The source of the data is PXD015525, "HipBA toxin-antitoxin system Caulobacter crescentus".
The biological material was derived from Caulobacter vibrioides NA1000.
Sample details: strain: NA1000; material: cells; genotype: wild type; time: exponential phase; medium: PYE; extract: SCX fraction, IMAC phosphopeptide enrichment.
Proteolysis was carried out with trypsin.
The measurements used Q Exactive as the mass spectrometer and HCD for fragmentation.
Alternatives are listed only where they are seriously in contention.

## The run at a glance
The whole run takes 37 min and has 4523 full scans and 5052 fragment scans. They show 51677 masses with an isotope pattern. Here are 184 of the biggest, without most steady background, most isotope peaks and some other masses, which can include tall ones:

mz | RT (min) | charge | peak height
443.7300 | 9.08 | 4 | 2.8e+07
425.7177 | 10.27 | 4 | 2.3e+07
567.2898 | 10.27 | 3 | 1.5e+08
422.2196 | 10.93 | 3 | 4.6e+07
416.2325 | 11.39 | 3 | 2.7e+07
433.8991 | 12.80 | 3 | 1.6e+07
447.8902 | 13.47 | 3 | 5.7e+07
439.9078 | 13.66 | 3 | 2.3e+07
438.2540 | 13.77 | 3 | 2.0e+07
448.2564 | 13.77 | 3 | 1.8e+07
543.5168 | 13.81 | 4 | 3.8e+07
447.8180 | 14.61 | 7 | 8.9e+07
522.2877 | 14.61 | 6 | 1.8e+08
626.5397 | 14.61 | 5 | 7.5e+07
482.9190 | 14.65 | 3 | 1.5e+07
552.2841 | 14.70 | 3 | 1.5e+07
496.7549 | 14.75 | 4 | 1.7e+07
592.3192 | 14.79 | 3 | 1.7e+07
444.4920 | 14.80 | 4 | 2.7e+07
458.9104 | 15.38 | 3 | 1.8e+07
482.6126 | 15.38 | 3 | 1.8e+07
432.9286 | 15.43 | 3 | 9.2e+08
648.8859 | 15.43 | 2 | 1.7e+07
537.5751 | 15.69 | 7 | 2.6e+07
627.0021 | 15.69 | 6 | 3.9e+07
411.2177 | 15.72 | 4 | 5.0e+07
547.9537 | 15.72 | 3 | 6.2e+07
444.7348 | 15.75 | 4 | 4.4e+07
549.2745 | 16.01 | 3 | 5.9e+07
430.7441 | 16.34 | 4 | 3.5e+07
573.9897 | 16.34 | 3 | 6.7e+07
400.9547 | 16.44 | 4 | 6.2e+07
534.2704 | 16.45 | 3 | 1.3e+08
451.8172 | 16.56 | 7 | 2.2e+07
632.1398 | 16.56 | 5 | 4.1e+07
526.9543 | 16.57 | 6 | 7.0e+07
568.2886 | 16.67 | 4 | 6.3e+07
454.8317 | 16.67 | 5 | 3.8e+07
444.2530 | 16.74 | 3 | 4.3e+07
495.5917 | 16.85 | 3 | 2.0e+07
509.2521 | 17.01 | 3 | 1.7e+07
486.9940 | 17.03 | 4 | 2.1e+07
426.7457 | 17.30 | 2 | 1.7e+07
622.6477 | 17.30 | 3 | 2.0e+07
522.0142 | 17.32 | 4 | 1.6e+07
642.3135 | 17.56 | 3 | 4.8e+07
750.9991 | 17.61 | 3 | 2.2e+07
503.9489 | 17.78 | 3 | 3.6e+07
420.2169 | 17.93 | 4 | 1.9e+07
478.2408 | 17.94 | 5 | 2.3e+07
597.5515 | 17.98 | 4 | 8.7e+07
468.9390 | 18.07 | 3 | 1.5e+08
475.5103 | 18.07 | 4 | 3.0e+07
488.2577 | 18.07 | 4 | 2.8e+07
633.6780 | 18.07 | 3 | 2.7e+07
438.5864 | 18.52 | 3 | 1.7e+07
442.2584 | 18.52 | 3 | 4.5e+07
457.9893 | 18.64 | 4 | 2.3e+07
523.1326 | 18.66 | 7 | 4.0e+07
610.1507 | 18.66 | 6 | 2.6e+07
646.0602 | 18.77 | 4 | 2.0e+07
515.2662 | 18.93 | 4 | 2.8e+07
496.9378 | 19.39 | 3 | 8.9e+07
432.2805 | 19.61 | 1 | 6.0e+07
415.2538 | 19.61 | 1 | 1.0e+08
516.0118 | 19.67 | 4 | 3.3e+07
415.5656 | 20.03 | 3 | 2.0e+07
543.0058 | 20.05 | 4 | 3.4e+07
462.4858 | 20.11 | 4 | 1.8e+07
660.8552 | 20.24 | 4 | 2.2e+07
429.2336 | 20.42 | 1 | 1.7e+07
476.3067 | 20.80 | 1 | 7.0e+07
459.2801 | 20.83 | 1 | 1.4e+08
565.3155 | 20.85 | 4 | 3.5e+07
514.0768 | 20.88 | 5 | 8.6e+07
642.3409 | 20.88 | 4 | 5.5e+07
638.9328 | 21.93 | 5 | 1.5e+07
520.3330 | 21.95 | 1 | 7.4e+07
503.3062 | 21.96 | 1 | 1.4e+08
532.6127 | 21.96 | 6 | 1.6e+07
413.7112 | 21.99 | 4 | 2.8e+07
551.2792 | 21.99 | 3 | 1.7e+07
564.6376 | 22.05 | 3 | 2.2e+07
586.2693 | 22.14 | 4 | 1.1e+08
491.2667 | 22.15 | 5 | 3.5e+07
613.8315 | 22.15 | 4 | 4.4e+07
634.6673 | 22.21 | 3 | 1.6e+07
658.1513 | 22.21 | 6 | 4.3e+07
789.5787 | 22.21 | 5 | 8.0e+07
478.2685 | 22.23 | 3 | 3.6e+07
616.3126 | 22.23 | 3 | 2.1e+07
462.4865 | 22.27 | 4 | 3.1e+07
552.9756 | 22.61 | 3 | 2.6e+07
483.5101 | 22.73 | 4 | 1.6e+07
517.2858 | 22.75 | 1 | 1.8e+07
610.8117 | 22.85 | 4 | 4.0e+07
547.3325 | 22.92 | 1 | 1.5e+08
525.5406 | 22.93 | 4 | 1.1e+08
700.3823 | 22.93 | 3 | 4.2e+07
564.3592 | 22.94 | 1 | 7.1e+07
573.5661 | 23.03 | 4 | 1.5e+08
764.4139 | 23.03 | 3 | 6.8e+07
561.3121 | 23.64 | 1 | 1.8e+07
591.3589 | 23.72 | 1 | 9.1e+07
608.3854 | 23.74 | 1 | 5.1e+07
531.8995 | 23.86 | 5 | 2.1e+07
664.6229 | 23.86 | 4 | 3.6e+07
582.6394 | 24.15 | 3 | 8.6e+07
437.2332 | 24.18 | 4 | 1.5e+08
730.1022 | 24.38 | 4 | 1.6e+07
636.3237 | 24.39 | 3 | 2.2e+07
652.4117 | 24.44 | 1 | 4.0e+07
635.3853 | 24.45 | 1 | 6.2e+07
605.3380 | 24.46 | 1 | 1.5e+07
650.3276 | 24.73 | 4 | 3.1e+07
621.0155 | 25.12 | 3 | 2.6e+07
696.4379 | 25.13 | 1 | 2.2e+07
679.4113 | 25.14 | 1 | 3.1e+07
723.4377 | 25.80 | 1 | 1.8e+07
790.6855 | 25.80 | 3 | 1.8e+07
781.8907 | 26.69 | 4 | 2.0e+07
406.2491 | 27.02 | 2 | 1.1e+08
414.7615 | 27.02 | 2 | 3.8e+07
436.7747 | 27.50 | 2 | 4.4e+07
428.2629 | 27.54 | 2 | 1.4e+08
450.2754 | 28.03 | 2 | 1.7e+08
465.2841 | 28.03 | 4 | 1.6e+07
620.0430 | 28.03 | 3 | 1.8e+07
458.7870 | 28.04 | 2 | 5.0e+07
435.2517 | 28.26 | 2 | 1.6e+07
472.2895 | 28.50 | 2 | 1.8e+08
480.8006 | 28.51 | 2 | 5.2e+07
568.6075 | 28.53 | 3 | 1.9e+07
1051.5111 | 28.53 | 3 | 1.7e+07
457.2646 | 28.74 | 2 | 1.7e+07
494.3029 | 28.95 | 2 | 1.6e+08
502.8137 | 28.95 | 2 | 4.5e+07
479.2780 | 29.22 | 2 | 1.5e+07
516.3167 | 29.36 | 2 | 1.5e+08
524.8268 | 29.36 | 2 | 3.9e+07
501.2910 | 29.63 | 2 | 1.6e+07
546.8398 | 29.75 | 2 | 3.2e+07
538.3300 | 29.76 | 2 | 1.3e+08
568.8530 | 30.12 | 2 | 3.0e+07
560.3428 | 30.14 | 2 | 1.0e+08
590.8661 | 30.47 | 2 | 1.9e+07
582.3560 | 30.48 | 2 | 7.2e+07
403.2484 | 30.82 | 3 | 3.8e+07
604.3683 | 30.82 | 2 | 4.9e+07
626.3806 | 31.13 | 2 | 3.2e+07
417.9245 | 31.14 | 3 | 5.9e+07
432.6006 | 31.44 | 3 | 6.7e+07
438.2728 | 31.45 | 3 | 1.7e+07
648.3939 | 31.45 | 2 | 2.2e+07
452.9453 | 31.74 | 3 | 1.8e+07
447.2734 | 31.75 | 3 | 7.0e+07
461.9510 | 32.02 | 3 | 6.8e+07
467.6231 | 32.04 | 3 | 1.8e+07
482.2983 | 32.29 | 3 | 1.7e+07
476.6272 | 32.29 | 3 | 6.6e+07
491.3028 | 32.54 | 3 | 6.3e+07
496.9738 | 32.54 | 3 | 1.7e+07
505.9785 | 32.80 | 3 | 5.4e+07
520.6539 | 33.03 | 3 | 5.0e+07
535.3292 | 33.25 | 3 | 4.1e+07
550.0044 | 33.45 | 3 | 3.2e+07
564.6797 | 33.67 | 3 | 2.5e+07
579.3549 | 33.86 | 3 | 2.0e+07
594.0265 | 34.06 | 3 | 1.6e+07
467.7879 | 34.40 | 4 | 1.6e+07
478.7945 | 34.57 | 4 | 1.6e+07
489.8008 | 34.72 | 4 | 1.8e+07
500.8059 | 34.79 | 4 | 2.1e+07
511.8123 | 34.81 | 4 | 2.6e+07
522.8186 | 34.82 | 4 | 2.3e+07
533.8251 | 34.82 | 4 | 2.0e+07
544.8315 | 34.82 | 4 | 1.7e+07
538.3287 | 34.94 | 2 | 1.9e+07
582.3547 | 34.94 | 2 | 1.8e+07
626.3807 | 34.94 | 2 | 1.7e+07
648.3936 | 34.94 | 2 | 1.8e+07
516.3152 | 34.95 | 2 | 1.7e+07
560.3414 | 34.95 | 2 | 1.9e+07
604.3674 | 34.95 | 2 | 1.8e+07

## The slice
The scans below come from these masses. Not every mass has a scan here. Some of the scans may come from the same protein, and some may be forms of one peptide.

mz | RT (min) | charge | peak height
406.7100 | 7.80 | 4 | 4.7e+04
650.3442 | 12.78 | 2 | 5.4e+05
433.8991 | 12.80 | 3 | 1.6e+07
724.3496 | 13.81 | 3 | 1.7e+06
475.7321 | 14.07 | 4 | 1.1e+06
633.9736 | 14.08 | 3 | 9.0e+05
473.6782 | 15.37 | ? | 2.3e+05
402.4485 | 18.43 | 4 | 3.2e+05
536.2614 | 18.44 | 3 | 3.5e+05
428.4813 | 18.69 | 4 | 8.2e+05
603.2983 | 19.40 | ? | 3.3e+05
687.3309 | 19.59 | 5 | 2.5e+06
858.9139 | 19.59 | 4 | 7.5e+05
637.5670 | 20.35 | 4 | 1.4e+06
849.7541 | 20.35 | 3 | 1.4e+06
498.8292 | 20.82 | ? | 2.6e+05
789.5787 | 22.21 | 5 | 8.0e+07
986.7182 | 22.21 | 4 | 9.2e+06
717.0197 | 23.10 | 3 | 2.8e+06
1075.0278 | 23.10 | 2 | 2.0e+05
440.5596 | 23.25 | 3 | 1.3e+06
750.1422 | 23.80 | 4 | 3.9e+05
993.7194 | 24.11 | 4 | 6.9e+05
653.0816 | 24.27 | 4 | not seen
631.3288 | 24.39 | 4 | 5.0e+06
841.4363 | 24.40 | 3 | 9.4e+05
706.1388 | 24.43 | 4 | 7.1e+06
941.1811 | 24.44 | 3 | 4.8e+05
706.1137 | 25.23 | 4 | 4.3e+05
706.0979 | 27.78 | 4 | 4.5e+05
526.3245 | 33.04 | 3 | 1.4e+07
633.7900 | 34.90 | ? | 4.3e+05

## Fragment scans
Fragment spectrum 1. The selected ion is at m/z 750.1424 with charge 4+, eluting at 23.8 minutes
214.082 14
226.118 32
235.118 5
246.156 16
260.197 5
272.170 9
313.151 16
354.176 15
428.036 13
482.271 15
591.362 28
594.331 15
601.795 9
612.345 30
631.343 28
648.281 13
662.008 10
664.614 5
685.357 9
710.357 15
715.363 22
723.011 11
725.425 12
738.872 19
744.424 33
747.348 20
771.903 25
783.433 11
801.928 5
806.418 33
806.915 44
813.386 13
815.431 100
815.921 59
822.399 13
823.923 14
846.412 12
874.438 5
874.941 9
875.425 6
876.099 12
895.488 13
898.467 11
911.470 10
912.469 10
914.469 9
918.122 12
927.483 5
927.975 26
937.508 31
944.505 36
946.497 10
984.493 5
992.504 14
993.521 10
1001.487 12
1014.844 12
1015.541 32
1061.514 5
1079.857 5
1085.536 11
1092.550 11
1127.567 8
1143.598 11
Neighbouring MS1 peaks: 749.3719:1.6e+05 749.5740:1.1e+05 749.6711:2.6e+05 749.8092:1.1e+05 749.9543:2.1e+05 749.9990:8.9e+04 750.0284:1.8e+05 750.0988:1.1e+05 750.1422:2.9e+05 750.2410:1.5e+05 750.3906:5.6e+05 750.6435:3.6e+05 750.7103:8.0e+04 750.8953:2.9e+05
Labelled peaks:
ion	m/z
int. PQ	226.118
y2	260.197
int. SPQ	313.151
a3	354.176
y5	631.343
b5	648.281
b18+++	685.357
b12++	715.363
y6	744.424
b6	747.348
b13++	771.903
b14-H2O++	806.418
b14-NH3++	806.915
b14++	815.431
b7	846.412
y8-NH3	927.483
b16++	927.975
y8	944.505
y9	1015.541
b20++	1127.567
y10	1143.598
Rank 1: AFYEHVVIARQDISPQQAEALNEQLK, almost certain
From: Small ribosomal subunit protein bS6 (rpsF, B8GVN6)

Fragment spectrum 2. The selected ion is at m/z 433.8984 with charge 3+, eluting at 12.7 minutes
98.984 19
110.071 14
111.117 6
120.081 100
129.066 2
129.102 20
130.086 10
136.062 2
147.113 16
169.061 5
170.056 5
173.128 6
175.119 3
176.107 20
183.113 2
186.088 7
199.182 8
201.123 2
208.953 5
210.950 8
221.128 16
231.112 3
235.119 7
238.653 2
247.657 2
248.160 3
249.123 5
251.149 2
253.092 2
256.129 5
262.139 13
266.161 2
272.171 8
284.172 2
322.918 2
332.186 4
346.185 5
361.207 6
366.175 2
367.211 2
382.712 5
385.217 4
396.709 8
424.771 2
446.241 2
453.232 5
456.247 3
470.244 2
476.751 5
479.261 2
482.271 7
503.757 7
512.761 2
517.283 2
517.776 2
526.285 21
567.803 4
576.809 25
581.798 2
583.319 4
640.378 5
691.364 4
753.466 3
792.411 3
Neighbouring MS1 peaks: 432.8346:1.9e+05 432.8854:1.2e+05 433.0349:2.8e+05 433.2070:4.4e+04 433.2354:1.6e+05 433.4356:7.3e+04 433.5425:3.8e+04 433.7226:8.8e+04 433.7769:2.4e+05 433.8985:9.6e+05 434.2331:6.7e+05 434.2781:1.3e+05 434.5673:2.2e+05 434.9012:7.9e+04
Labelled peaks:
ion	m/z
Imm-H	110.071
Imm-F	120.081
y1-H2O	129.102
y1-NH3	130.086
y1	147.113
int. TV-CO	173.128
int. TV-H2O	183.113
int. TV	201.123
a2	221.128
b2-H2O	231.112
int. PH	235.119
b2	249.123
y2	262.139
y3	361.207
b8++	470.244
y8++	476.751
y9-H2O++	517.283
y9-NH3++	517.776
y9++	526.285
y10-H2O++	567.803
y10++	576.809
Rank 1: FTVNRSPHVDK, almost certain
From: Small ribosomal subunit protein uS10 (rpsJ, B8H4D3)

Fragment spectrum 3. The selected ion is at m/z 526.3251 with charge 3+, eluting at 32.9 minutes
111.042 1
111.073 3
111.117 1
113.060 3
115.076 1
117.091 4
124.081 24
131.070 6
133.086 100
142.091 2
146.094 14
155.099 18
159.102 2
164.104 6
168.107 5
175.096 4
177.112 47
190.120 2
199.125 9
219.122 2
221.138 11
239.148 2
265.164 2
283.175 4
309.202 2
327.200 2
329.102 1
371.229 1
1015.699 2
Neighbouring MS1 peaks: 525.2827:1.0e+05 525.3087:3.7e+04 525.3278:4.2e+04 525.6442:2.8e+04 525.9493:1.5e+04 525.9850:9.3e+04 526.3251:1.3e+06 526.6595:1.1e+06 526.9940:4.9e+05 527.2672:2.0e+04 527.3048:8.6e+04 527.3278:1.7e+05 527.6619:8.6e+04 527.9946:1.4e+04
Labelled peaks: none
Rank 1: IAPAAPKALQRTLAR, about even
From: DUF2236 domain-containing protein (CA606_02090, A0A290MSB5), if the peptide is right

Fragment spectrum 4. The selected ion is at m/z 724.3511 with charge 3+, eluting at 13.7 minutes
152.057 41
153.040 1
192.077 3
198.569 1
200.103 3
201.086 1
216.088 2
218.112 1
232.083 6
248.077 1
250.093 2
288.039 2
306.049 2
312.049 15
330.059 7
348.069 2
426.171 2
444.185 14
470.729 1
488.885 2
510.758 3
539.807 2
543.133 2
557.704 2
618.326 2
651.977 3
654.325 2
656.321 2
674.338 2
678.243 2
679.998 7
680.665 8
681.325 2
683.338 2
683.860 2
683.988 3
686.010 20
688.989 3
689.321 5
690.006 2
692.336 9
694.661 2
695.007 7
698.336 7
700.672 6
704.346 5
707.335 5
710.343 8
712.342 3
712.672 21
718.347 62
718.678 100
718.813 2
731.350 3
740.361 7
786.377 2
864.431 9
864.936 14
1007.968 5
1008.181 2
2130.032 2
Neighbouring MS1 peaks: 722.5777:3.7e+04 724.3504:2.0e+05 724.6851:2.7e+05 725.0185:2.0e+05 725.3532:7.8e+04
Labelled peaks:
ion	m/z
y2-H2O	200.103
y2-NH3	201.086
y2	218.112
b4-H2O	426.171
b4	444.185
b10++	618.326
b11-NH3++	674.338
y18+++	686.010
y7	692.336
parent-H2O+++	718.347
parent-NH3+++	718.678
b12-H2O++	731.350
b12++	740.361
y14++	786.377
y15++	864.431
y15++ isotope	864.936
Rank 1: DRGDRPERPREDFGAQAQA, highly likely
From: Small ribosomal subunit protein bS6 (rpsF, B8GVN6)

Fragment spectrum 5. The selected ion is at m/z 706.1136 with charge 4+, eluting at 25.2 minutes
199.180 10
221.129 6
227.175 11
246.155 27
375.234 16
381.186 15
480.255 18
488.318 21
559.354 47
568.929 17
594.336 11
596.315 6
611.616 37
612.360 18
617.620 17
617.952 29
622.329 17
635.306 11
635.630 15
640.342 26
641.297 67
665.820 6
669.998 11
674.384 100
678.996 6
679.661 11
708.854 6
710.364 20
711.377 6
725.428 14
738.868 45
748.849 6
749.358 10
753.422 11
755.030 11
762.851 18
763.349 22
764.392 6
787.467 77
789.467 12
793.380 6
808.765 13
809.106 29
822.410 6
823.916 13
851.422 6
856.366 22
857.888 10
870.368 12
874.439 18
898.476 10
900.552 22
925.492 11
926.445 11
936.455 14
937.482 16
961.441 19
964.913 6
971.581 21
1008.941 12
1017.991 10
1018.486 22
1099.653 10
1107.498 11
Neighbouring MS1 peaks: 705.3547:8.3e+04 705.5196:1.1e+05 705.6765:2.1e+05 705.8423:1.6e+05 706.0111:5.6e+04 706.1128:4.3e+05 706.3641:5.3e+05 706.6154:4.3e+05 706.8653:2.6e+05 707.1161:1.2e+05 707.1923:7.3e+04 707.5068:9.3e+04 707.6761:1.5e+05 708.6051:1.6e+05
Labelled peaks:
ion	m/z
int. LL-CO	199.180
int. LL	227.175
y3	375.234
b4	381.186
b5	480.255
y4	488.318
y5	559.354
b18+++	617.620
b18+++ isotope	617.952
b19+++	641.297
y6	674.384
b20+++	678.996
y20+++	710.364
b22+++	755.030
b15++	762.851
b15++ isotope	763.349
b8	764.392
y7	787.467
y8	900.552
b10	936.455
b19++	961.441
y9	971.581
b20++	1017.991
b20++ isotope	1018.486
y10	1099.653
Rank 1: VSGHVVNAGDGQHEHPTQALLDALSIR, almost certain
From: Aspartate carbamoyltransferase catalytic subunit (pyrB, Q9A5K4)

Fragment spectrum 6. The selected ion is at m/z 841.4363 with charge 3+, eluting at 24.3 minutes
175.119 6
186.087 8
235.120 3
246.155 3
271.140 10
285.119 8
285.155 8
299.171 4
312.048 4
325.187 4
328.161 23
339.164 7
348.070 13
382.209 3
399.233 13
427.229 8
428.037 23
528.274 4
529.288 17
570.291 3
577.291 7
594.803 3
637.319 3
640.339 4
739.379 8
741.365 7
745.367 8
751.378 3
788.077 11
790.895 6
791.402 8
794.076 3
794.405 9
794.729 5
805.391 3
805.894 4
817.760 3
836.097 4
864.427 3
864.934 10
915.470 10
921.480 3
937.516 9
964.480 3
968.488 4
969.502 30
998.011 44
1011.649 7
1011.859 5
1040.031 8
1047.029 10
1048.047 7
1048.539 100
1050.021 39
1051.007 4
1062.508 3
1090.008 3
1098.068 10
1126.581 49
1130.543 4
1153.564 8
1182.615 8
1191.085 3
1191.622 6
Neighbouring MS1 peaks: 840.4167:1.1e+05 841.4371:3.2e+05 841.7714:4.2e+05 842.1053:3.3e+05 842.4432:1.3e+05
Labelled peaks:
ion	m/z
y1	175.119
int. QG	186.087
b3	271.140
int. QGV	285.155
b4	328.161
a5	399.233
b5	427.229
b6	528.274
y4	529.288
y10++	577.291
y13++	741.365
y6	745.367
y14++	790.895
y14++ isotope	791.402
y22+++	794.076
y23+++	817.760
y15++	864.427
y8	915.470
y17++	969.502
y18++	998.011
y19-NH3++	1040.031
y19++	1048.539
y20++	1098.068
y21++	1126.581
y10	1153.564
Rank 1: AAQGVTGPLFVGRDTHGLSEPAWR, almost certain
From: Phosphoglucomutase (CCNA_00083, A0A0H3C2P3)

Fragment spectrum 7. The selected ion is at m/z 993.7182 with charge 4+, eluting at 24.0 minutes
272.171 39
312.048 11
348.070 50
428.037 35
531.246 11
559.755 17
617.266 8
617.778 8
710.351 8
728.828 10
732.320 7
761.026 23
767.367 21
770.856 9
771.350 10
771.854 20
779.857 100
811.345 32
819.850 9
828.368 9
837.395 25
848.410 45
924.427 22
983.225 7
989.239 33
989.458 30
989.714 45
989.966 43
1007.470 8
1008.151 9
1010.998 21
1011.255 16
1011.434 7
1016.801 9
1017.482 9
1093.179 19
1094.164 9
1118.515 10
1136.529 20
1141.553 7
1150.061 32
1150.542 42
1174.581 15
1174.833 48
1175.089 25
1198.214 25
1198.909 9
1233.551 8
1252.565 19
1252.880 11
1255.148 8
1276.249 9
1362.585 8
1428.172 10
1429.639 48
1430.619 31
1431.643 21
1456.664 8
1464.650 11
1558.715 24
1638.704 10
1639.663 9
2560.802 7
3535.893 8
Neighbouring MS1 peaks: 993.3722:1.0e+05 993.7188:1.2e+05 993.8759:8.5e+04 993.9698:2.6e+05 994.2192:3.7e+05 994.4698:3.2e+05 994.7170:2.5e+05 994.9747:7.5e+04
Labelled peaks:
ion	m/z
y9++	531.246
y10++	559.755
y11++	617.266
y13++	732.320
y14-H2O++	779.857
y7	811.345
y15-H2O++	828.368
y15++	837.395
y23+++	848.410
y8	924.427
parent-NH3++++	989.458
parent-NH3++++ isotope	989.714
parent-NH3++++ 2nd isotope	989.966
b19++	1007.470
b29+++	1016.801
y10	1118.515
b22-NH3++	1141.553
b22++	1150.061
y11	1233.551
y12	1362.585
b14	1429.639
y14-H2O	1558.715
Rank 1: (fo)-LARNPGTEFAGGDDHRGYALTAPLTEDGHIDEGEYAK, less likely
From: Uncharacterized protein (CCNA_01520, A0A0H3C9L7), if the peptide is right

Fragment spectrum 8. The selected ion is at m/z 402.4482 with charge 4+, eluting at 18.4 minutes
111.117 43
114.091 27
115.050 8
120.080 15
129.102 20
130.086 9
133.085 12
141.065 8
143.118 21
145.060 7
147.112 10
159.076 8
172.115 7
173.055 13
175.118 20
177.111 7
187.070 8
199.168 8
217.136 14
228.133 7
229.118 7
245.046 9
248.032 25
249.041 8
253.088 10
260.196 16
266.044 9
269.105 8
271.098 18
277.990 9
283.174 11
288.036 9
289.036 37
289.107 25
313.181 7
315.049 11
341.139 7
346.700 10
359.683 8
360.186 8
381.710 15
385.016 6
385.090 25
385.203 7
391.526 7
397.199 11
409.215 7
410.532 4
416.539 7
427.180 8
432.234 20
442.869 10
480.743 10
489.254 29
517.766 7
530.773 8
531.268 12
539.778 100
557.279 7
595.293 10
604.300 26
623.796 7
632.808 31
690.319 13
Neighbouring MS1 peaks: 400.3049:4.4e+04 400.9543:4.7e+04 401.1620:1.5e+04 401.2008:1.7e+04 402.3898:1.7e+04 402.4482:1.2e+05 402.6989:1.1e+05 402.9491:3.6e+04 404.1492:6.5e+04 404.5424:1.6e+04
Labelled peaks:
ion	m/z
b2	115.050
Imm-F	120.080
y1	175.118
b3	228.133
y4++	313.181
y8+++	360.186
y5++	381.710
y6++	432.234
y7-NH3++	480.743
y7++	489.254
y8-H2O++	530.773
y8-NH3++	531.268
y8++	539.778
y9-H2O++	595.293
y9++	604.300
y10++	632.808
y11++	690.319
Rank 1: GGLDGETNTHFFRR, almost certain
From: Type IV secretory pathway, VirB10 channel protein (CCNA_02504, A0A0H3C993)

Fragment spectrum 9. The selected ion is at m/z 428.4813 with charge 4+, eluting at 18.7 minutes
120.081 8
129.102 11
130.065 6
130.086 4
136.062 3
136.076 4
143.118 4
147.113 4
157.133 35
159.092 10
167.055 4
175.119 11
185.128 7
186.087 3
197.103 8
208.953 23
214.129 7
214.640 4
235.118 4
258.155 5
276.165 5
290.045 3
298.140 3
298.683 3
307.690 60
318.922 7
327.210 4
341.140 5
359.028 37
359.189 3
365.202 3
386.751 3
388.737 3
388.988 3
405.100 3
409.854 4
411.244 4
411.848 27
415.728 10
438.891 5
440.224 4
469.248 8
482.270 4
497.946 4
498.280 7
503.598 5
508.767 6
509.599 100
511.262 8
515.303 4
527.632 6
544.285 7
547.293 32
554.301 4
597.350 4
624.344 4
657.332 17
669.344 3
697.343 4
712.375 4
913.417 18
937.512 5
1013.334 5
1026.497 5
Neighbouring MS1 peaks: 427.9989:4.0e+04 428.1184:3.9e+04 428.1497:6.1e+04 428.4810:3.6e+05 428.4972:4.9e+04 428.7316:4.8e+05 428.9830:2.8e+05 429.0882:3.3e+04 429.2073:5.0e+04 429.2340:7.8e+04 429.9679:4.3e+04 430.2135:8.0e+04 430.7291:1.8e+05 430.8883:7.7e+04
Labelled peaks:
ion	m/z
a2	157.133
Imm-W	159.092
y1	175.119
b2	185.128
int. GR	214.129
y3++	214.640
y4++	258.155
int. PEA	298.140
y5-H2O++	298.683
y5++	307.690
y6++	365.202
y3-NH3	411.244
y7++	415.728
int. GRPE	440.224
y4-NH3	498.280
y8++	508.767
y13+++	509.599
y4	515.303
y9++	544.285
y14+++	547.293
y5-NH3	597.350
b6	624.344
y11++	657.332
y6-NH3	712.375
Rank 1: ALGRPEAWTDVSPRR, almost certain
From: ATP-dependent dethiobiotin synthetase BioD (bioD, B8GVE1)

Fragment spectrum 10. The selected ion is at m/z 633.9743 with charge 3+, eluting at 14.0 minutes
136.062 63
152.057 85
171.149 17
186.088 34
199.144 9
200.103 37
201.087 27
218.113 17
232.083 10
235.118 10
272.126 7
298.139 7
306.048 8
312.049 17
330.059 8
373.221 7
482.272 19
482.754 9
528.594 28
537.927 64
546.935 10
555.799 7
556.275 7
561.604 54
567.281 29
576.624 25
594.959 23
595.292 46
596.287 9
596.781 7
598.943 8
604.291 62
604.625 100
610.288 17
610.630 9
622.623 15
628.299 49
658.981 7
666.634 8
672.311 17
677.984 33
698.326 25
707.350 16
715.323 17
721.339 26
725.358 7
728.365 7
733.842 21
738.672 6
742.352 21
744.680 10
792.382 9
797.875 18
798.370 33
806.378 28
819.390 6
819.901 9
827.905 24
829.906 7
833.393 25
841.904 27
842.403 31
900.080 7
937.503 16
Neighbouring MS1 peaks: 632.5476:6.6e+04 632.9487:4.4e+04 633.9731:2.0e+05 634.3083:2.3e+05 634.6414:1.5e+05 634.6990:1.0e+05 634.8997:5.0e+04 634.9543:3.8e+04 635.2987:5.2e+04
Labelled peaks:
ion	m/z
y2-H2O	200.103
y2-NH3	201.087
y2	218.113
y3-NH3	272.126
b8++	482.754
y15+++	576.624
y11++	595.292
b10-NH3++	596.287
parent-NH3+++	628.299
b12-NH3++	698.326
b13-NH3++	733.842
b13++	742.352
b14-NH3++	797.875
b14-NH3++ isotope	798.370
b14++	806.378
b15-NH3++	833.393
b15++	841.904
b15++ isotope	842.403
Rank 1: GDRPERPREDFGAQAQA, highly likely
From: Small ribosomal subunit protein bS6 (rpsF, B8GVN6)

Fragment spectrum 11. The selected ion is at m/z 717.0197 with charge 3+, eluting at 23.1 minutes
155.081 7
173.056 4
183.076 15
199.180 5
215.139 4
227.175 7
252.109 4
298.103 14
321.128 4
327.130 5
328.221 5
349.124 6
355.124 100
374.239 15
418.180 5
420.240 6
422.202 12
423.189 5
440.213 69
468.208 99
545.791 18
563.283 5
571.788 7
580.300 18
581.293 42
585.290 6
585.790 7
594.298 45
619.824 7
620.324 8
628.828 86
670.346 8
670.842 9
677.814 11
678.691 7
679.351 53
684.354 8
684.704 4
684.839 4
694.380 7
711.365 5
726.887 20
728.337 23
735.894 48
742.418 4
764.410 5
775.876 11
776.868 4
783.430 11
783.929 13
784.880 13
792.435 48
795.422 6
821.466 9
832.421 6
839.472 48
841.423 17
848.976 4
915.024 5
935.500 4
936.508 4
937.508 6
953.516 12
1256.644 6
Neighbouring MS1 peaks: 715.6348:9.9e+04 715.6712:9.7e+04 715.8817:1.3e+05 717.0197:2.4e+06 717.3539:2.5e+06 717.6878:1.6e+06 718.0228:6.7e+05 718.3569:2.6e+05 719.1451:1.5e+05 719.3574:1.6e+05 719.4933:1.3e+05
Labelled peaks:
ion	m/z
a2	155.081
int. DG	173.056
b2	183.076
int. LL-CO	199.180
int. LT	215.139
int. LL	227.175
int. HN	252.109
b3	298.103
a4	327.130
int. LLT	328.221
b4	355.124
y4	374.239
y8++	420.240
a5	440.213
b5	468.208
y10++	545.791
b6-H2O	563.283
y11-H3PO4++	580.300
b6	581.293
y12-H3PO4++	628.828
y12++	677.814
y13-H3PO4++	679.351
parent-H3PO4+++	684.354
b7	694.380
y13++	728.337
y14-H3PO4++	735.894
y7	742.418
y14-H2O++	775.876
y14++	784.880
y15-H3PO4++	792.435
b8	795.422
y8-H2O	821.466
y15-H2O++	832.421
y8	839.472
y15++	841.423
y16-H3PO4++	848.976
y9-H2O	935.500
y9-H2O isotope	936.508
y9	953.516
y12-H3PO4	1256.644
Rank 1: (pyro)-QADGLLLTPS(ph)HNPPRDGGIK, almost certain
From: Phosphoglucomutase (CCNA_00083, A0A0H3C2P3)

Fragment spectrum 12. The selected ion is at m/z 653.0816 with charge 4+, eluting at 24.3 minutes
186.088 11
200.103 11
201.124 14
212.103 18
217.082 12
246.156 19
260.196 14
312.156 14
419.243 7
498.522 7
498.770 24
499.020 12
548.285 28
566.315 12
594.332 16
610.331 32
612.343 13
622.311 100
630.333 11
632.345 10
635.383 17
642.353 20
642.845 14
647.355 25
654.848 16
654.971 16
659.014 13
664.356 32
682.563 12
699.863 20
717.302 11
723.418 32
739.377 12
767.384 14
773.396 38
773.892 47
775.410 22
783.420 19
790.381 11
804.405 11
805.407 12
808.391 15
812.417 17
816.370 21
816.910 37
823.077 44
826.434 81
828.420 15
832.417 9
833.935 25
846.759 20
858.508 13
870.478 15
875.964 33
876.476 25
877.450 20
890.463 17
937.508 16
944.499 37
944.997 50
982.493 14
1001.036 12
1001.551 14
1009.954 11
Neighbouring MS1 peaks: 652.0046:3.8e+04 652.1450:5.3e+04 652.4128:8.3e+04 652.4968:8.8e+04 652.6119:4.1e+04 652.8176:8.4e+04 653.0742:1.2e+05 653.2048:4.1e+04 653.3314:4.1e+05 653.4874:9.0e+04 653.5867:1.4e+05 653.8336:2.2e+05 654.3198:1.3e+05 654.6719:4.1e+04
Labelled peaks:
ion	m/z
b3	200.103
int. GGP	212.103
y3	419.243
y4	548.285
y5-NH3	630.333
y5	647.355
y6	775.410
y22+++	823.077
y15++	826.434
y23+++	846.759
y16++	875.964
y17++	944.499
y17++ isotope	944.997
y18++	1001.036
Rank 1: AAGMDYLHVPVRGGPTPDQVEIMR, highly likely
From: Phosphatase (CCNA_00973, A0A0H3C6T6)

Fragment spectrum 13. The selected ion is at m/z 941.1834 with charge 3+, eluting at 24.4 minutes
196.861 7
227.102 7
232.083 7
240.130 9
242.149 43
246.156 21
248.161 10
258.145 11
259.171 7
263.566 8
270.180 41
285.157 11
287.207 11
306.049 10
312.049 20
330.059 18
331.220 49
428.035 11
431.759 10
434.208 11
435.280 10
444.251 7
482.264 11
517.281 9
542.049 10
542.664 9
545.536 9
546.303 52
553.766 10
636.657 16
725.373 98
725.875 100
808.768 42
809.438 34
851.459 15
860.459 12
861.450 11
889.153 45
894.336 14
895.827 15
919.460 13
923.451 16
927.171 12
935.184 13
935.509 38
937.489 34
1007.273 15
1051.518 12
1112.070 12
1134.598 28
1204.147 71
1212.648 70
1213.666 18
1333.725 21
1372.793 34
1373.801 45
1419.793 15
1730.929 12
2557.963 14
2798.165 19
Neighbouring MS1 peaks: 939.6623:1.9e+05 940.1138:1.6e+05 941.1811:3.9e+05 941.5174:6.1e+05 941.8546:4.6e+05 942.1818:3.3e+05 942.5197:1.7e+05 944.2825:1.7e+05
Labelled peaks:
ion	m/z
b3	270.180
y2	331.220
y4	517.281
y9++	546.303
y13++	725.373
y13++ isotope	725.875
y23+++	851.459
y24+++	889.153
y17++	923.451
parent-H2O+++	935.184
parent-NH3+++	935.509
y22-NH3++	1204.147
y22++	1212.648
b13	1372.793
b13 isotope	1373.801
b17	1730.929
Rank 1: GVLQPILVRPSPDTAGEYQIVAGERR, highly likely
From: Chromosome-partitioning protein ParB (parB, B8GW30)

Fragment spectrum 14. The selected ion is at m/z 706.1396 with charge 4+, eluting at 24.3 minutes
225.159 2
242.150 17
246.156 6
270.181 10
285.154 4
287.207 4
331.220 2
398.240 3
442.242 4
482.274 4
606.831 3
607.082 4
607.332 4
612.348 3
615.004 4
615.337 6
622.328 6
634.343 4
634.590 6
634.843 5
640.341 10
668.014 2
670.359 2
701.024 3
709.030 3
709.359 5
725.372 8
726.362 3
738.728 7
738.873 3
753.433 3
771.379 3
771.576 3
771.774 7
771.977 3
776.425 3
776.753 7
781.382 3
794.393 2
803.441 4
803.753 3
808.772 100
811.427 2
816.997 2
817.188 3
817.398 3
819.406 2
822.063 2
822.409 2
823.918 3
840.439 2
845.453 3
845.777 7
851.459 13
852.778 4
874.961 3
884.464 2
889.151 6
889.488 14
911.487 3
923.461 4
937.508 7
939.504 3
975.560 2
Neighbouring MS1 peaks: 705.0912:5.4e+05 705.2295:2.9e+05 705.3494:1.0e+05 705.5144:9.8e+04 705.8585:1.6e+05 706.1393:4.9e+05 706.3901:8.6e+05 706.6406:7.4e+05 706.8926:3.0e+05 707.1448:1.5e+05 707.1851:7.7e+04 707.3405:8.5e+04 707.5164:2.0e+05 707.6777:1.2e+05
The same neutral mass as scan 13, in a different charge state and at about the same time. Recurring here: that scan's b3, y2, y13++, y17++, y23+++ and y24+++.
Labelled peaks:
ion	m/z
int. LQ	242.150
b3	270.181
y2	331.220
b4	398.240
y18+++	668.014
y6-NH3	670.359
y19+++	701.024
y13++	725.372
y20+++	738.728
y21+++	776.425
y21+++ isotope	776.753
y22+++	808.772
y15-H2O++	822.409
y23+++	851.459
y24+++	889.151
y24+++ isotope	889.488
y17++	923.461
Rank 1: GVLQPILVRPSPDTAGEYQIVAGERR, highly likely
From: Chromosome-partitioning protein ParB (parB, B8GW30)

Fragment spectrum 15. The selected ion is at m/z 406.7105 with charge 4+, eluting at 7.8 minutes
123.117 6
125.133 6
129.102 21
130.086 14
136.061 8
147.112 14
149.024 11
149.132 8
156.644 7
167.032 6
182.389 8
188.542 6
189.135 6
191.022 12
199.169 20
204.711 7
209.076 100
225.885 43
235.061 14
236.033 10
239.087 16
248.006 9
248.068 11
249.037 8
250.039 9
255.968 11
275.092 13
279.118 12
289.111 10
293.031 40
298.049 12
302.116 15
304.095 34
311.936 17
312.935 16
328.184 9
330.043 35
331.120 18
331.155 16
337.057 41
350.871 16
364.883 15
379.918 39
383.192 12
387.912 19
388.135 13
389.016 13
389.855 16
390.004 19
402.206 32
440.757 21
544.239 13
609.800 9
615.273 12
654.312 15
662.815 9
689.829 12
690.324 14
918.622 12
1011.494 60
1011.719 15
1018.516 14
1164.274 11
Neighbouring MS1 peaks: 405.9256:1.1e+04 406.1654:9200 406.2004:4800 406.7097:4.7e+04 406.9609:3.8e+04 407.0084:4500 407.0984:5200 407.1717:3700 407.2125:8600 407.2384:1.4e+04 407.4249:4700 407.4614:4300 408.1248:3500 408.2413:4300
Labelled peaks:
ion	m/z
y1-H2O	129.102
y1-NH3	130.086
y1	147.112
parent-H2O++++	402.206
y8++	440.757
b4	544.239
b5	615.273
b11++	654.312
b12++	689.829
Rank 1: EREEAEHRQAAAVK, highly likely
From: Methyl-accepting chemotaxis protein (CCNA_02402, A0A0H3CAJ9)

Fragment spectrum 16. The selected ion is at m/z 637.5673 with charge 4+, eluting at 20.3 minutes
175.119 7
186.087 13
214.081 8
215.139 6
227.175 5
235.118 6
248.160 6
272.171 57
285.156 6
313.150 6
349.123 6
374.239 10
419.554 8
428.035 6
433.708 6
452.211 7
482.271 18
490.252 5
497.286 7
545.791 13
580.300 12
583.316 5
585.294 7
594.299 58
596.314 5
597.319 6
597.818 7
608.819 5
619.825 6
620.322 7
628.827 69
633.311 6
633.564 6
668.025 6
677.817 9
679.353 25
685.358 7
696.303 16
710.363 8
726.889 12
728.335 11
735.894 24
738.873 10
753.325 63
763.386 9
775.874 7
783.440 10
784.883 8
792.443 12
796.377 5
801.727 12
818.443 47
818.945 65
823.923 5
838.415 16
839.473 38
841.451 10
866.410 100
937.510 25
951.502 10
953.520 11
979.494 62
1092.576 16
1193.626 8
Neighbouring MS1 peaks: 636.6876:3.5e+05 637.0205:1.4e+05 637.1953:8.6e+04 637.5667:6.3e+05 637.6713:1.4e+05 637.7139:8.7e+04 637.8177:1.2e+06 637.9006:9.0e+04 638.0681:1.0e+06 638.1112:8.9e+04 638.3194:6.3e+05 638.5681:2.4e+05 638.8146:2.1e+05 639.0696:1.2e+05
Compared with scan 11, the neutral mass is about 398.20 Da heavier. Shared peaks include scan 11's y4, y8, y9, y10++, y12++, y13++ and y14++. Shifted by that mass: scan 11's b3 to 696.303 (b7 here), b4 to 753.325 (b8 here), b5 to 866.410 (b9 here), b6 to 979.494 (b10 here), b7 to 1092.576 (b11 here).
Labelled peaks:
ion	m/z
int. LT	215.139
int. LL	227.175
y4	374.239
b9++	433.708
y12+++	452.211
b10++	490.252
y10++	545.791
y11-H3PO4++	580.300
int. PRDGGI	596.314
b12++	597.319
b12++ isotope	597.818
y12-H3PO4++	628.827
parent-NH3++++	633.311
parent-NH3++++ isotope	633.564
y12++	677.817
y13-H3PO4++	679.353
b7	696.303
y13++	728.335
y14-H3PO4++	735.894
b8	753.325
y14-H2O++	775.874
y14++	784.883
y15-H3PO4++	792.443
a9	838.415
y8	839.473
b9	866.410
a10	951.502
y9	953.520
b10	979.494
b11	1092.576
b12	1193.626
Rank 1: (pyro)-QGGRQADGLLLTPS(ph)HNPPRDGGIK, highly likely
From: Phosphoglucomutase (CCNA_00083, A0A0H3C2P3)

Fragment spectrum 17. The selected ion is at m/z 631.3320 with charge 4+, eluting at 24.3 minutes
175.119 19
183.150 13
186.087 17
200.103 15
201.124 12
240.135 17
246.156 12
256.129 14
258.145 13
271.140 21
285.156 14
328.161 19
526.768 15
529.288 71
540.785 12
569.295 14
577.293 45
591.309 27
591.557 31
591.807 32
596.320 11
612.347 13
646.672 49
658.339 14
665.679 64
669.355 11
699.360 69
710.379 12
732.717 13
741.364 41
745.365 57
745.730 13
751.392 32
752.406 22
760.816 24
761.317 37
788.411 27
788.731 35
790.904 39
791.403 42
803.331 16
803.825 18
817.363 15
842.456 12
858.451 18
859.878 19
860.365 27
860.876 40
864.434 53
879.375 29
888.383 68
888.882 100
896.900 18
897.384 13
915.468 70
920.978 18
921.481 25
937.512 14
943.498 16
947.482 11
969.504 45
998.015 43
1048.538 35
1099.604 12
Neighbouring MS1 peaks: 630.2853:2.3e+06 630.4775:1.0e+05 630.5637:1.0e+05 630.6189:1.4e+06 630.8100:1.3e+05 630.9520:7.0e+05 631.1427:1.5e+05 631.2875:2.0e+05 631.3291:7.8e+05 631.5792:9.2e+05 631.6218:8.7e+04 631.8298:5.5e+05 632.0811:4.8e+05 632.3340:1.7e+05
Same neutral mass as scan 6, in a different charge state and at about the same time. The peaks in common include scan 6's y8, y10++, y13++, y14++, y15++, y17++, y18++ and y19++.
Labelled peaks:
ion	m/z
y1	175.119
int. QG	186.087
int. AQ	200.103
int. VT	201.124
int. GVT-H2O	240.135
int. TGP	256.129
int. GVT	258.145
b3	271.140
int. QGV	285.156
b4	328.161
y9++	526.768
y4	529.288
y10++	577.293
y17+++	646.672
y18+++	665.679
y19+++	699.360
y13++	741.364
y6	745.365
y21+++	751.392
y14++	790.904
y14++ isotope	791.403
y7	858.451
y15++	864.434
y8	915.468
y16++	920.978
y16++ isotope	921.481
y17++	969.504
y18++	998.015
y19++	1048.538
Rank 1: AAQGVTGPLFVGRDTHGLSEPAWR, highly likely
From: Phosphoglucomutase (CCNA_00083, A0A0H3C2P3)

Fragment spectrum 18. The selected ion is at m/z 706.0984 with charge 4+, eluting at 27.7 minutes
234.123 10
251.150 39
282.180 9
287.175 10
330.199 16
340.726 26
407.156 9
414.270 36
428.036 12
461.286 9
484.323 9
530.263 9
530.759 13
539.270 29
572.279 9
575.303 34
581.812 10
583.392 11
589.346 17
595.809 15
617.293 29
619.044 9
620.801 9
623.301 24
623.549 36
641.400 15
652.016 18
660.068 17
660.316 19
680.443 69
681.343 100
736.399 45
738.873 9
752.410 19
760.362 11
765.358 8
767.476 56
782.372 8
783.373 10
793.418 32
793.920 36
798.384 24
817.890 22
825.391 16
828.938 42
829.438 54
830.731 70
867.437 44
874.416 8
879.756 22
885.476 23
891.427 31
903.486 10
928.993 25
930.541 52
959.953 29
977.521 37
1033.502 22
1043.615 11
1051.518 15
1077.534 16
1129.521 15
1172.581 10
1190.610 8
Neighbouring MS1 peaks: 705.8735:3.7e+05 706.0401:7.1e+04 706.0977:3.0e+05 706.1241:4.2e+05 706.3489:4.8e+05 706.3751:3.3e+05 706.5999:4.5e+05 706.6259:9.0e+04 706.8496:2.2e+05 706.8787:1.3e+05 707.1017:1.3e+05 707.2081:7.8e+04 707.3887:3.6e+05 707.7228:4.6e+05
Labelled peaks:
ion	m/z
y5++	330.199
int. PNGGFV	572.279
y9++	575.303
y22++++	623.301
y22++++ isotope	623.549
y23++++	660.068
y23++++ isotope	660.316
y11++	681.343
y20+++	760.362
y13++	782.372
y21+++	798.384
y14++	817.890
y22+++	830.731
y23+++	879.756
b9-H2O	885.476
y15++	891.427
b9	903.486
b18++	959.953
Rank 1: AIFPNGGFVHFASDPDFVEDRQTVR, almost certain
From: Glutathionylspermidine synthase family (CCNA_02446, A0A0H3CAN6)
Apparently also in the isolation window: LHPIAGYDPSLANPLRSDFDLNPGLK [z=4] - b2 251.150, y4 414.270, b4 461.286, b6 589.346, y6 641.400, b7 752.410, b8 867.437, b10 1051.518

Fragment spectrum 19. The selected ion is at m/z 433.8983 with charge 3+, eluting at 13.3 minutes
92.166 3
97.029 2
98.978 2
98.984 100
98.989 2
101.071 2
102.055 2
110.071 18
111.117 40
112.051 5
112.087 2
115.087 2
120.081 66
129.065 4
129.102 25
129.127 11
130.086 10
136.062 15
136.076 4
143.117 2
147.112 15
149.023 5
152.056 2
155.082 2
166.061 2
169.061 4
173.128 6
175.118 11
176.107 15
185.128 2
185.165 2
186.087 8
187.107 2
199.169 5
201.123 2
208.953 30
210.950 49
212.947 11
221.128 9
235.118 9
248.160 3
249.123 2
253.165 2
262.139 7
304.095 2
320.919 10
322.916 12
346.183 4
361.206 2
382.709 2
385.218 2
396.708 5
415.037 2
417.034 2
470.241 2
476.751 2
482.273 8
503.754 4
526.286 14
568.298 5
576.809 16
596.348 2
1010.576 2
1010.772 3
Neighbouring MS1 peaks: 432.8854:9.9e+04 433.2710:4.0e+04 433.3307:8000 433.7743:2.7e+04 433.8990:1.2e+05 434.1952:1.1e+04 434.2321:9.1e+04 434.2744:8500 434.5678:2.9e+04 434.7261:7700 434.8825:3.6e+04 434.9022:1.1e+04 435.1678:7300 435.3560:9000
The same precursor as scan 2. The peaks in common include that scan's b2, b8++, y1, y2, y3, y8++, y9++ and y10++.
Labelled peaks:
ion	m/z
Imm-H	110.071
Imm-R-NH3	112.087
Imm-F	120.081
y1-H2O	129.102
y1-NH3	130.086
y1	147.112
a2	221.128
b2	249.123
y2	262.139
y3	361.206
b8++	470.241
y8++	476.751
y9++	526.286
y10-NH3++	568.298
y10++	576.809
Rank 1: FTVNRSPHVDK, almost certain
From: Small ribosomal subunit protein uS10 (rpsJ, B8H4D3)

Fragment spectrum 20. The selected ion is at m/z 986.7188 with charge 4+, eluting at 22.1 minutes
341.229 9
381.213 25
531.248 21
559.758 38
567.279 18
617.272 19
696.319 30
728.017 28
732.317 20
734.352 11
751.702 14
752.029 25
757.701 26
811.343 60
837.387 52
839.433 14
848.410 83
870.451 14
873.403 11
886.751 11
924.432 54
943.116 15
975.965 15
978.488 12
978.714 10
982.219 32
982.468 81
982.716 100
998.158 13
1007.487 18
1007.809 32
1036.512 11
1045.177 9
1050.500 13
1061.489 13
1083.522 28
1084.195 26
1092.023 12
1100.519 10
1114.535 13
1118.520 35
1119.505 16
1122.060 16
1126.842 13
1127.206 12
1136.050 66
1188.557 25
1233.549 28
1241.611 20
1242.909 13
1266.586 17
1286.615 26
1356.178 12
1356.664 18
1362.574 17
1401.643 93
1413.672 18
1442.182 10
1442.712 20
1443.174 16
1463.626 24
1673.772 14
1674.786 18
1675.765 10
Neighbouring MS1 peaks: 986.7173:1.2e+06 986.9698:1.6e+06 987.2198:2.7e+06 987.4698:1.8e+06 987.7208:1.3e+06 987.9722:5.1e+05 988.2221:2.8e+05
Labelled peaks:
ion	m/z
b3	341.229
y3	381.213
y9++	531.248
y10++	559.758
y5	567.279
y11++	617.272
y6	696.319
y13++	732.317
b22+++	757.701
y7	811.343
y15++	837.387
b8	839.433
y23+++	848.410
y24+++	886.751
y8	924.432
parent-H2O++++	982.219
parent-NH3++++	982.468
parent-NH3++++ isotope	982.716
b29+++	1007.487
b30+++	1045.177
y9	1061.489
b31+++	1083.522
b21-NH3++	1092.023
b21++	1100.519
y10	1118.520
b22++	1136.050
b34+++	1188.557
y11	1233.549
b35+++	1242.909
b36+++	1266.586
b13	1286.615
b26++	1356.178
y12	1362.574
b14	1401.643
b27++	1413.672
b28++	1442.182
y13	1463.626
y15	1673.772
y15 isotope	1674.786
Rank 1: LARNPGTEFAGGDDHRGYALTAPLTEDGHIDEGEYAK, almost certain
From: Uncharacterized protein (CCNA_01520, A0A0H3C9L7)

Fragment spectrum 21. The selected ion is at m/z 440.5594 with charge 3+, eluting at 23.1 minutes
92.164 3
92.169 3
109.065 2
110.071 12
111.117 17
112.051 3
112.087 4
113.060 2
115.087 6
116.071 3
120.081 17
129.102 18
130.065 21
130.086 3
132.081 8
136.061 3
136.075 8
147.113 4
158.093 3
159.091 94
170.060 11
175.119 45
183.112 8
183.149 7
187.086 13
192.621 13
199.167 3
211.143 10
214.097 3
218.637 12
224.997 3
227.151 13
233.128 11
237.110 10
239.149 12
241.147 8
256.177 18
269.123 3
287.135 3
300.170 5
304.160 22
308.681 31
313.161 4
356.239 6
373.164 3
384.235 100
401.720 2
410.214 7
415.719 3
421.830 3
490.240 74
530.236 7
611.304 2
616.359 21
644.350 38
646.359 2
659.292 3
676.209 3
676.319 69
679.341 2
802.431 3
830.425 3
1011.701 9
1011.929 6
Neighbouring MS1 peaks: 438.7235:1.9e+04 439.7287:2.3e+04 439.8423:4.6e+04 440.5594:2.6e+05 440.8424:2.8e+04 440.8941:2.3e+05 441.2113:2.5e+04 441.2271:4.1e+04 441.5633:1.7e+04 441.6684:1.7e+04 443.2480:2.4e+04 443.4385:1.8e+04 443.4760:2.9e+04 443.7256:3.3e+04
Labelled peaks:
ion	m/z
Imm-R-NH3	112.087
b2-NH3++	120.081
Imm-Y	136.075
y1-NH3	158.093
Imm-W	159.091
y1	175.119
b3++	192.621
y3-NH3++	237.110
b2-NH3	239.149
b4++	241.147
b2	256.177
y2-NH3	287.135
y2	304.160
a3	356.239
int. WW	373.164
b3	384.235
b6++	415.719
y3	490.240
a5	616.359
b5	644.350
y4-NH3	659.292
y4	676.319
a6	802.431
b6	830.425
Rank 1: VRQPYWWER, almost certain
From: TolB protein (CCNA_00115, A0A0H3C2S9)

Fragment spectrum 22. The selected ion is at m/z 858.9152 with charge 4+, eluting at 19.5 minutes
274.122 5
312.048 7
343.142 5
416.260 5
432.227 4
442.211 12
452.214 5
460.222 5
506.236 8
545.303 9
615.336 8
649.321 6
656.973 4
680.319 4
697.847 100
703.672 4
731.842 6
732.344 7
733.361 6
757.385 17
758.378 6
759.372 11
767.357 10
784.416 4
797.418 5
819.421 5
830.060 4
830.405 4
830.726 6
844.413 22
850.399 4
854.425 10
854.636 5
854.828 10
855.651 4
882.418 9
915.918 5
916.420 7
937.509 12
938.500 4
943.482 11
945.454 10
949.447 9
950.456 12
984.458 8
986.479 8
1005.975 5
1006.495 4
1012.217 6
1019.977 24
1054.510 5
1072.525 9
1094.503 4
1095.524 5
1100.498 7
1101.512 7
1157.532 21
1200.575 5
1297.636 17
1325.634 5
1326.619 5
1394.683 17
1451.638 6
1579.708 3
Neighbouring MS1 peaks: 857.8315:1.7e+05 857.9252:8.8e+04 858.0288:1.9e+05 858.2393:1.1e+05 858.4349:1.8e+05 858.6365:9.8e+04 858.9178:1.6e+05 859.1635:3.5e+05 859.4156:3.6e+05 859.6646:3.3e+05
Labelled peaks:
ion	m/z
b3	274.122
b4-H2O	343.142
y4	416.260
a5	432.227
b5-H2O	442.211
int. PPQE	452.214
b5	460.222
int. PEAHA	506.236
y5	545.303
y12++	649.321
b20+++	680.319
y13++	697.847
b14++	731.842
b14++ isotope	732.344
y14++	733.361
y7	757.385
y22+++	759.372
b15++	767.357
y24+++	830.060
b24+++	830.726
y8	844.413
b18++	915.918
b18++ isotope	916.420
y9	943.482
b9	945.454
y18++	950.456
b19++	984.458
b20++	1019.977
y20++	1054.510
y10	1072.525
b11	1157.532
y11	1200.575
y12	1297.636
b13	1325.634
y13	1394.683
Rank 1: AMASVKPMEPDPAHAPEAHAPPQEVSPDEALGR, almost certain
From: carbonic anhydrase (CCNA_03687, A0A0H3CE14)

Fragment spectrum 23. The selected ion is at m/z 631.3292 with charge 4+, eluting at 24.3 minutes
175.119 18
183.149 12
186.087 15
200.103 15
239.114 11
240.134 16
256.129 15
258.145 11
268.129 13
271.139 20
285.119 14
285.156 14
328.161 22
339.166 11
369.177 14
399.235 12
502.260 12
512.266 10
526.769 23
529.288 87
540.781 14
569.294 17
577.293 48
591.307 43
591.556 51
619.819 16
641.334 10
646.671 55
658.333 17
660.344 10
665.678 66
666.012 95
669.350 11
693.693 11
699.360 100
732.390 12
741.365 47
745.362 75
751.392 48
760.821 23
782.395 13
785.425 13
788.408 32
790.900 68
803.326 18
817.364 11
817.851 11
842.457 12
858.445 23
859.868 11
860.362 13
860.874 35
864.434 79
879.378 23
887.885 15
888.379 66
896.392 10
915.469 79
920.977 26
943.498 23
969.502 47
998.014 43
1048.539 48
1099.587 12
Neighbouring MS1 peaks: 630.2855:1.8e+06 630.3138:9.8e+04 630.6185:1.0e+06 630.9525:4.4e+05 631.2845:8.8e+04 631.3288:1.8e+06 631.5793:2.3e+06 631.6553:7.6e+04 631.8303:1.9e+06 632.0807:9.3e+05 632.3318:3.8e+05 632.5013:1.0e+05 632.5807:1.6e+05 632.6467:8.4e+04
Same neutral mass as scan 6, at another charge and at about the same time. Shared peaks include scan 6's y8, y10++, y13++, y14++, y15++, y17++, y18++ and y19++.
Labelled peaks:
ion	m/z
y1	175.119
int. QG	186.087
int. AQ	200.103
int. TH	239.114
int. GVT-H2O	240.134
int. TGP	256.129
int. GVT	258.145
b3	271.139
int. QGV	285.156
b4	328.161
y4-NH3	512.266
y9++	526.769
y4	529.288
y10++	577.293
y17+++	646.671
y5	658.333
y18+++	665.678
y18+++ isotope	666.012
y19+++	699.360
y20+++	732.390
y13++	741.365
y6	745.362
y21+++	751.392
y14++	790.900
y7	858.445
y15++	864.434
y8	915.469
y16++	920.977
y17++	969.502
y18++	998.014
y19++	1048.539
Rank 1: AAQGVTGPLFVGRDTHGLSEPAWR, almost certain
From: Phosphoglucomutase (CCNA_00083, A0A0H3C2P3)

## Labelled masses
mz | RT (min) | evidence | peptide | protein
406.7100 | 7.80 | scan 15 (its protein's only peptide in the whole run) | EREEAEHRQAAAVK | Methyl-accepting chemotaxis protein (A0A0H3CAJ9) (rests on one peptide)
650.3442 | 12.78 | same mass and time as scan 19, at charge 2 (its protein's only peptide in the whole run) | FTVNRSPHVDK | rpsJ (rests on one peptide)
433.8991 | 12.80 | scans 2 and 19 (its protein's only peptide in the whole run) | FTVNRSPHVDK | rpsJ (rests on one peptide)
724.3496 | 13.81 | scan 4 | DRGDRPERPREDFGAQAQA | rpsF
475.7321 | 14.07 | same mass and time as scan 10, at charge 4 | GDRPERPREDFGAQAQA | rpsF
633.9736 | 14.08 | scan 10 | GDRPERPREDFGAQAQA | rpsF
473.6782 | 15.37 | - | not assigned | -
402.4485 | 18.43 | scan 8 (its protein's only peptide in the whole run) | GGLDGETNTHFFRR | Type IV secretory pathway, VirB10 channel protein (A0A0H3C993) (rests on one peptide)
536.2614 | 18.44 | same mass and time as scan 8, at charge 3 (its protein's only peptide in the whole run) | GGLDGETNTHFFRR | Type IV secretory pathway, VirB10 channel protein (A0A0H3C993) (rests on one peptide)
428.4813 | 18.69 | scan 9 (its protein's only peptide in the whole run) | ALGRPEAWTDVSPRR | bioD (rests on one peptide)
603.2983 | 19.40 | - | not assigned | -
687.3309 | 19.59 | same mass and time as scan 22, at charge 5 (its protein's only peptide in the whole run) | AMASVKPMEPDPAHAPEAHAPPQEVSPDEALGR | carbonic anhydrase (A0A0H3CE14) (rests on one peptide)
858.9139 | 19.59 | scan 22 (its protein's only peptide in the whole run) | AMASVKPMEPDPAHAPEAHAPPQEVSPDEALGR | carbonic anhydrase (A0A0H3CE14) (rests on one peptide)
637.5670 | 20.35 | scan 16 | (pyro)-QGGRQADGLLLTPS(ph)HNPPRDGGIK | Phosphoglucomutase (A0A0H3C2P3)
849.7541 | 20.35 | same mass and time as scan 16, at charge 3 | (pyro)-QGGRQADGLLLTPS(ph)HNPPRDGGIK | Phosphoglucomutase (A0A0H3C2P3)
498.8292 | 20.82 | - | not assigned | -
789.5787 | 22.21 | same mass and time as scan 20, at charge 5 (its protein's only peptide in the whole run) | LARNPGTEFAGGDDHRGYALTAPLTEDGHIDEGEYAK | Uncharacterized protein (A0A0H3C9L7) (rests on one peptide)
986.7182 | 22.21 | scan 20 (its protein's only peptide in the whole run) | LARNPGTEFAGGDDHRGYALTAPLTEDGHIDEGEYAK | Uncharacterized protein (A0A0H3C9L7) (rests on one peptide)
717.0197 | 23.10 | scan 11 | (pyro)-QADGLLLTPS(ph)HNPPRDGGIK | Phosphoglucomutase (A0A0H3C2P3)
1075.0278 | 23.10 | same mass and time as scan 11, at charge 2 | (pyro)-QADGLLLTPS(ph)HNPPRDGGIK | Phosphoglucomutase (A0A0H3C2P3)
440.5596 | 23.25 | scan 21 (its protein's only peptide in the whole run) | VRQPYWWER | TolB protein (A0A0H3C2S9) (rests on one peptide)
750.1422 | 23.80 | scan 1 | AFYEHVVIARQDISPQQAEALNEQLK | rpsF
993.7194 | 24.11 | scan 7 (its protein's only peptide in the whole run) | (fo)-LARNPGTEFAGGDDHRGYALTAPLTEDGHIDEGEYAK (only a guess) | Uncharacterized protein (A0A0H3C9L7), if the peptide is right (rests on one peptide)
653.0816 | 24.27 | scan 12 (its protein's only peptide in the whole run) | AAGMDYLHVPVRGGPTPDQVEIMR | Phosphatase (A0A0H3C6T6) (rests on one peptide)
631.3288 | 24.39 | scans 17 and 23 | AAQGVTGPLFVGRDTHGLSEPAWR | Phosphoglucomutase (A0A0H3C2P3)
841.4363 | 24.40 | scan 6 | AAQGVTGPLFVGRDTHGLSEPAWR | Phosphoglucomutase (A0A0H3C2P3)
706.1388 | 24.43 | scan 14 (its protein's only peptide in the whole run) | GVLQPILVRPSPDTAGEYQIVAGERR | parB (rests on one peptide)
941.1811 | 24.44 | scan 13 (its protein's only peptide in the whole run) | GVLQPILVRPSPDTAGEYQIVAGERR | parB (rests on one peptide)
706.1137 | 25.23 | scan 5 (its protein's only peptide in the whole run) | VSGHVVNAGDGQHEHPTQALLDALSIR | pyrB (rests on one peptide)
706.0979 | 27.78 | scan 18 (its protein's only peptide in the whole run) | AIFPNGGFVHFASDPDFVEDRQTVR | Glutathionylspermidine synthase family (A0A0H3CAN6) (rests on one peptide)
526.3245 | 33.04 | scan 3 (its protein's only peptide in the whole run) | IAPAAPKALQRTLAR (only a guess) | DUF2236 domain-containing protein (A0A290MSB5), if the peptide is right (rests on one peptide)
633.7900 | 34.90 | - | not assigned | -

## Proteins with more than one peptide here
- Scans 1, 4 and 10: 3 peptides of Small ribosomal subunit protein bS6 (rpsF, B8GVN6). These scans cover residues 2-27 and 108-126 of its 126 residues.
- Scans 6, 11, 16, 17 and 23: 3 peptides of Phosphoglucomutase (CCNA_00083, A0A0H3C2P3). These scans cover residues 72-95 and 132-155 of its 546 residues.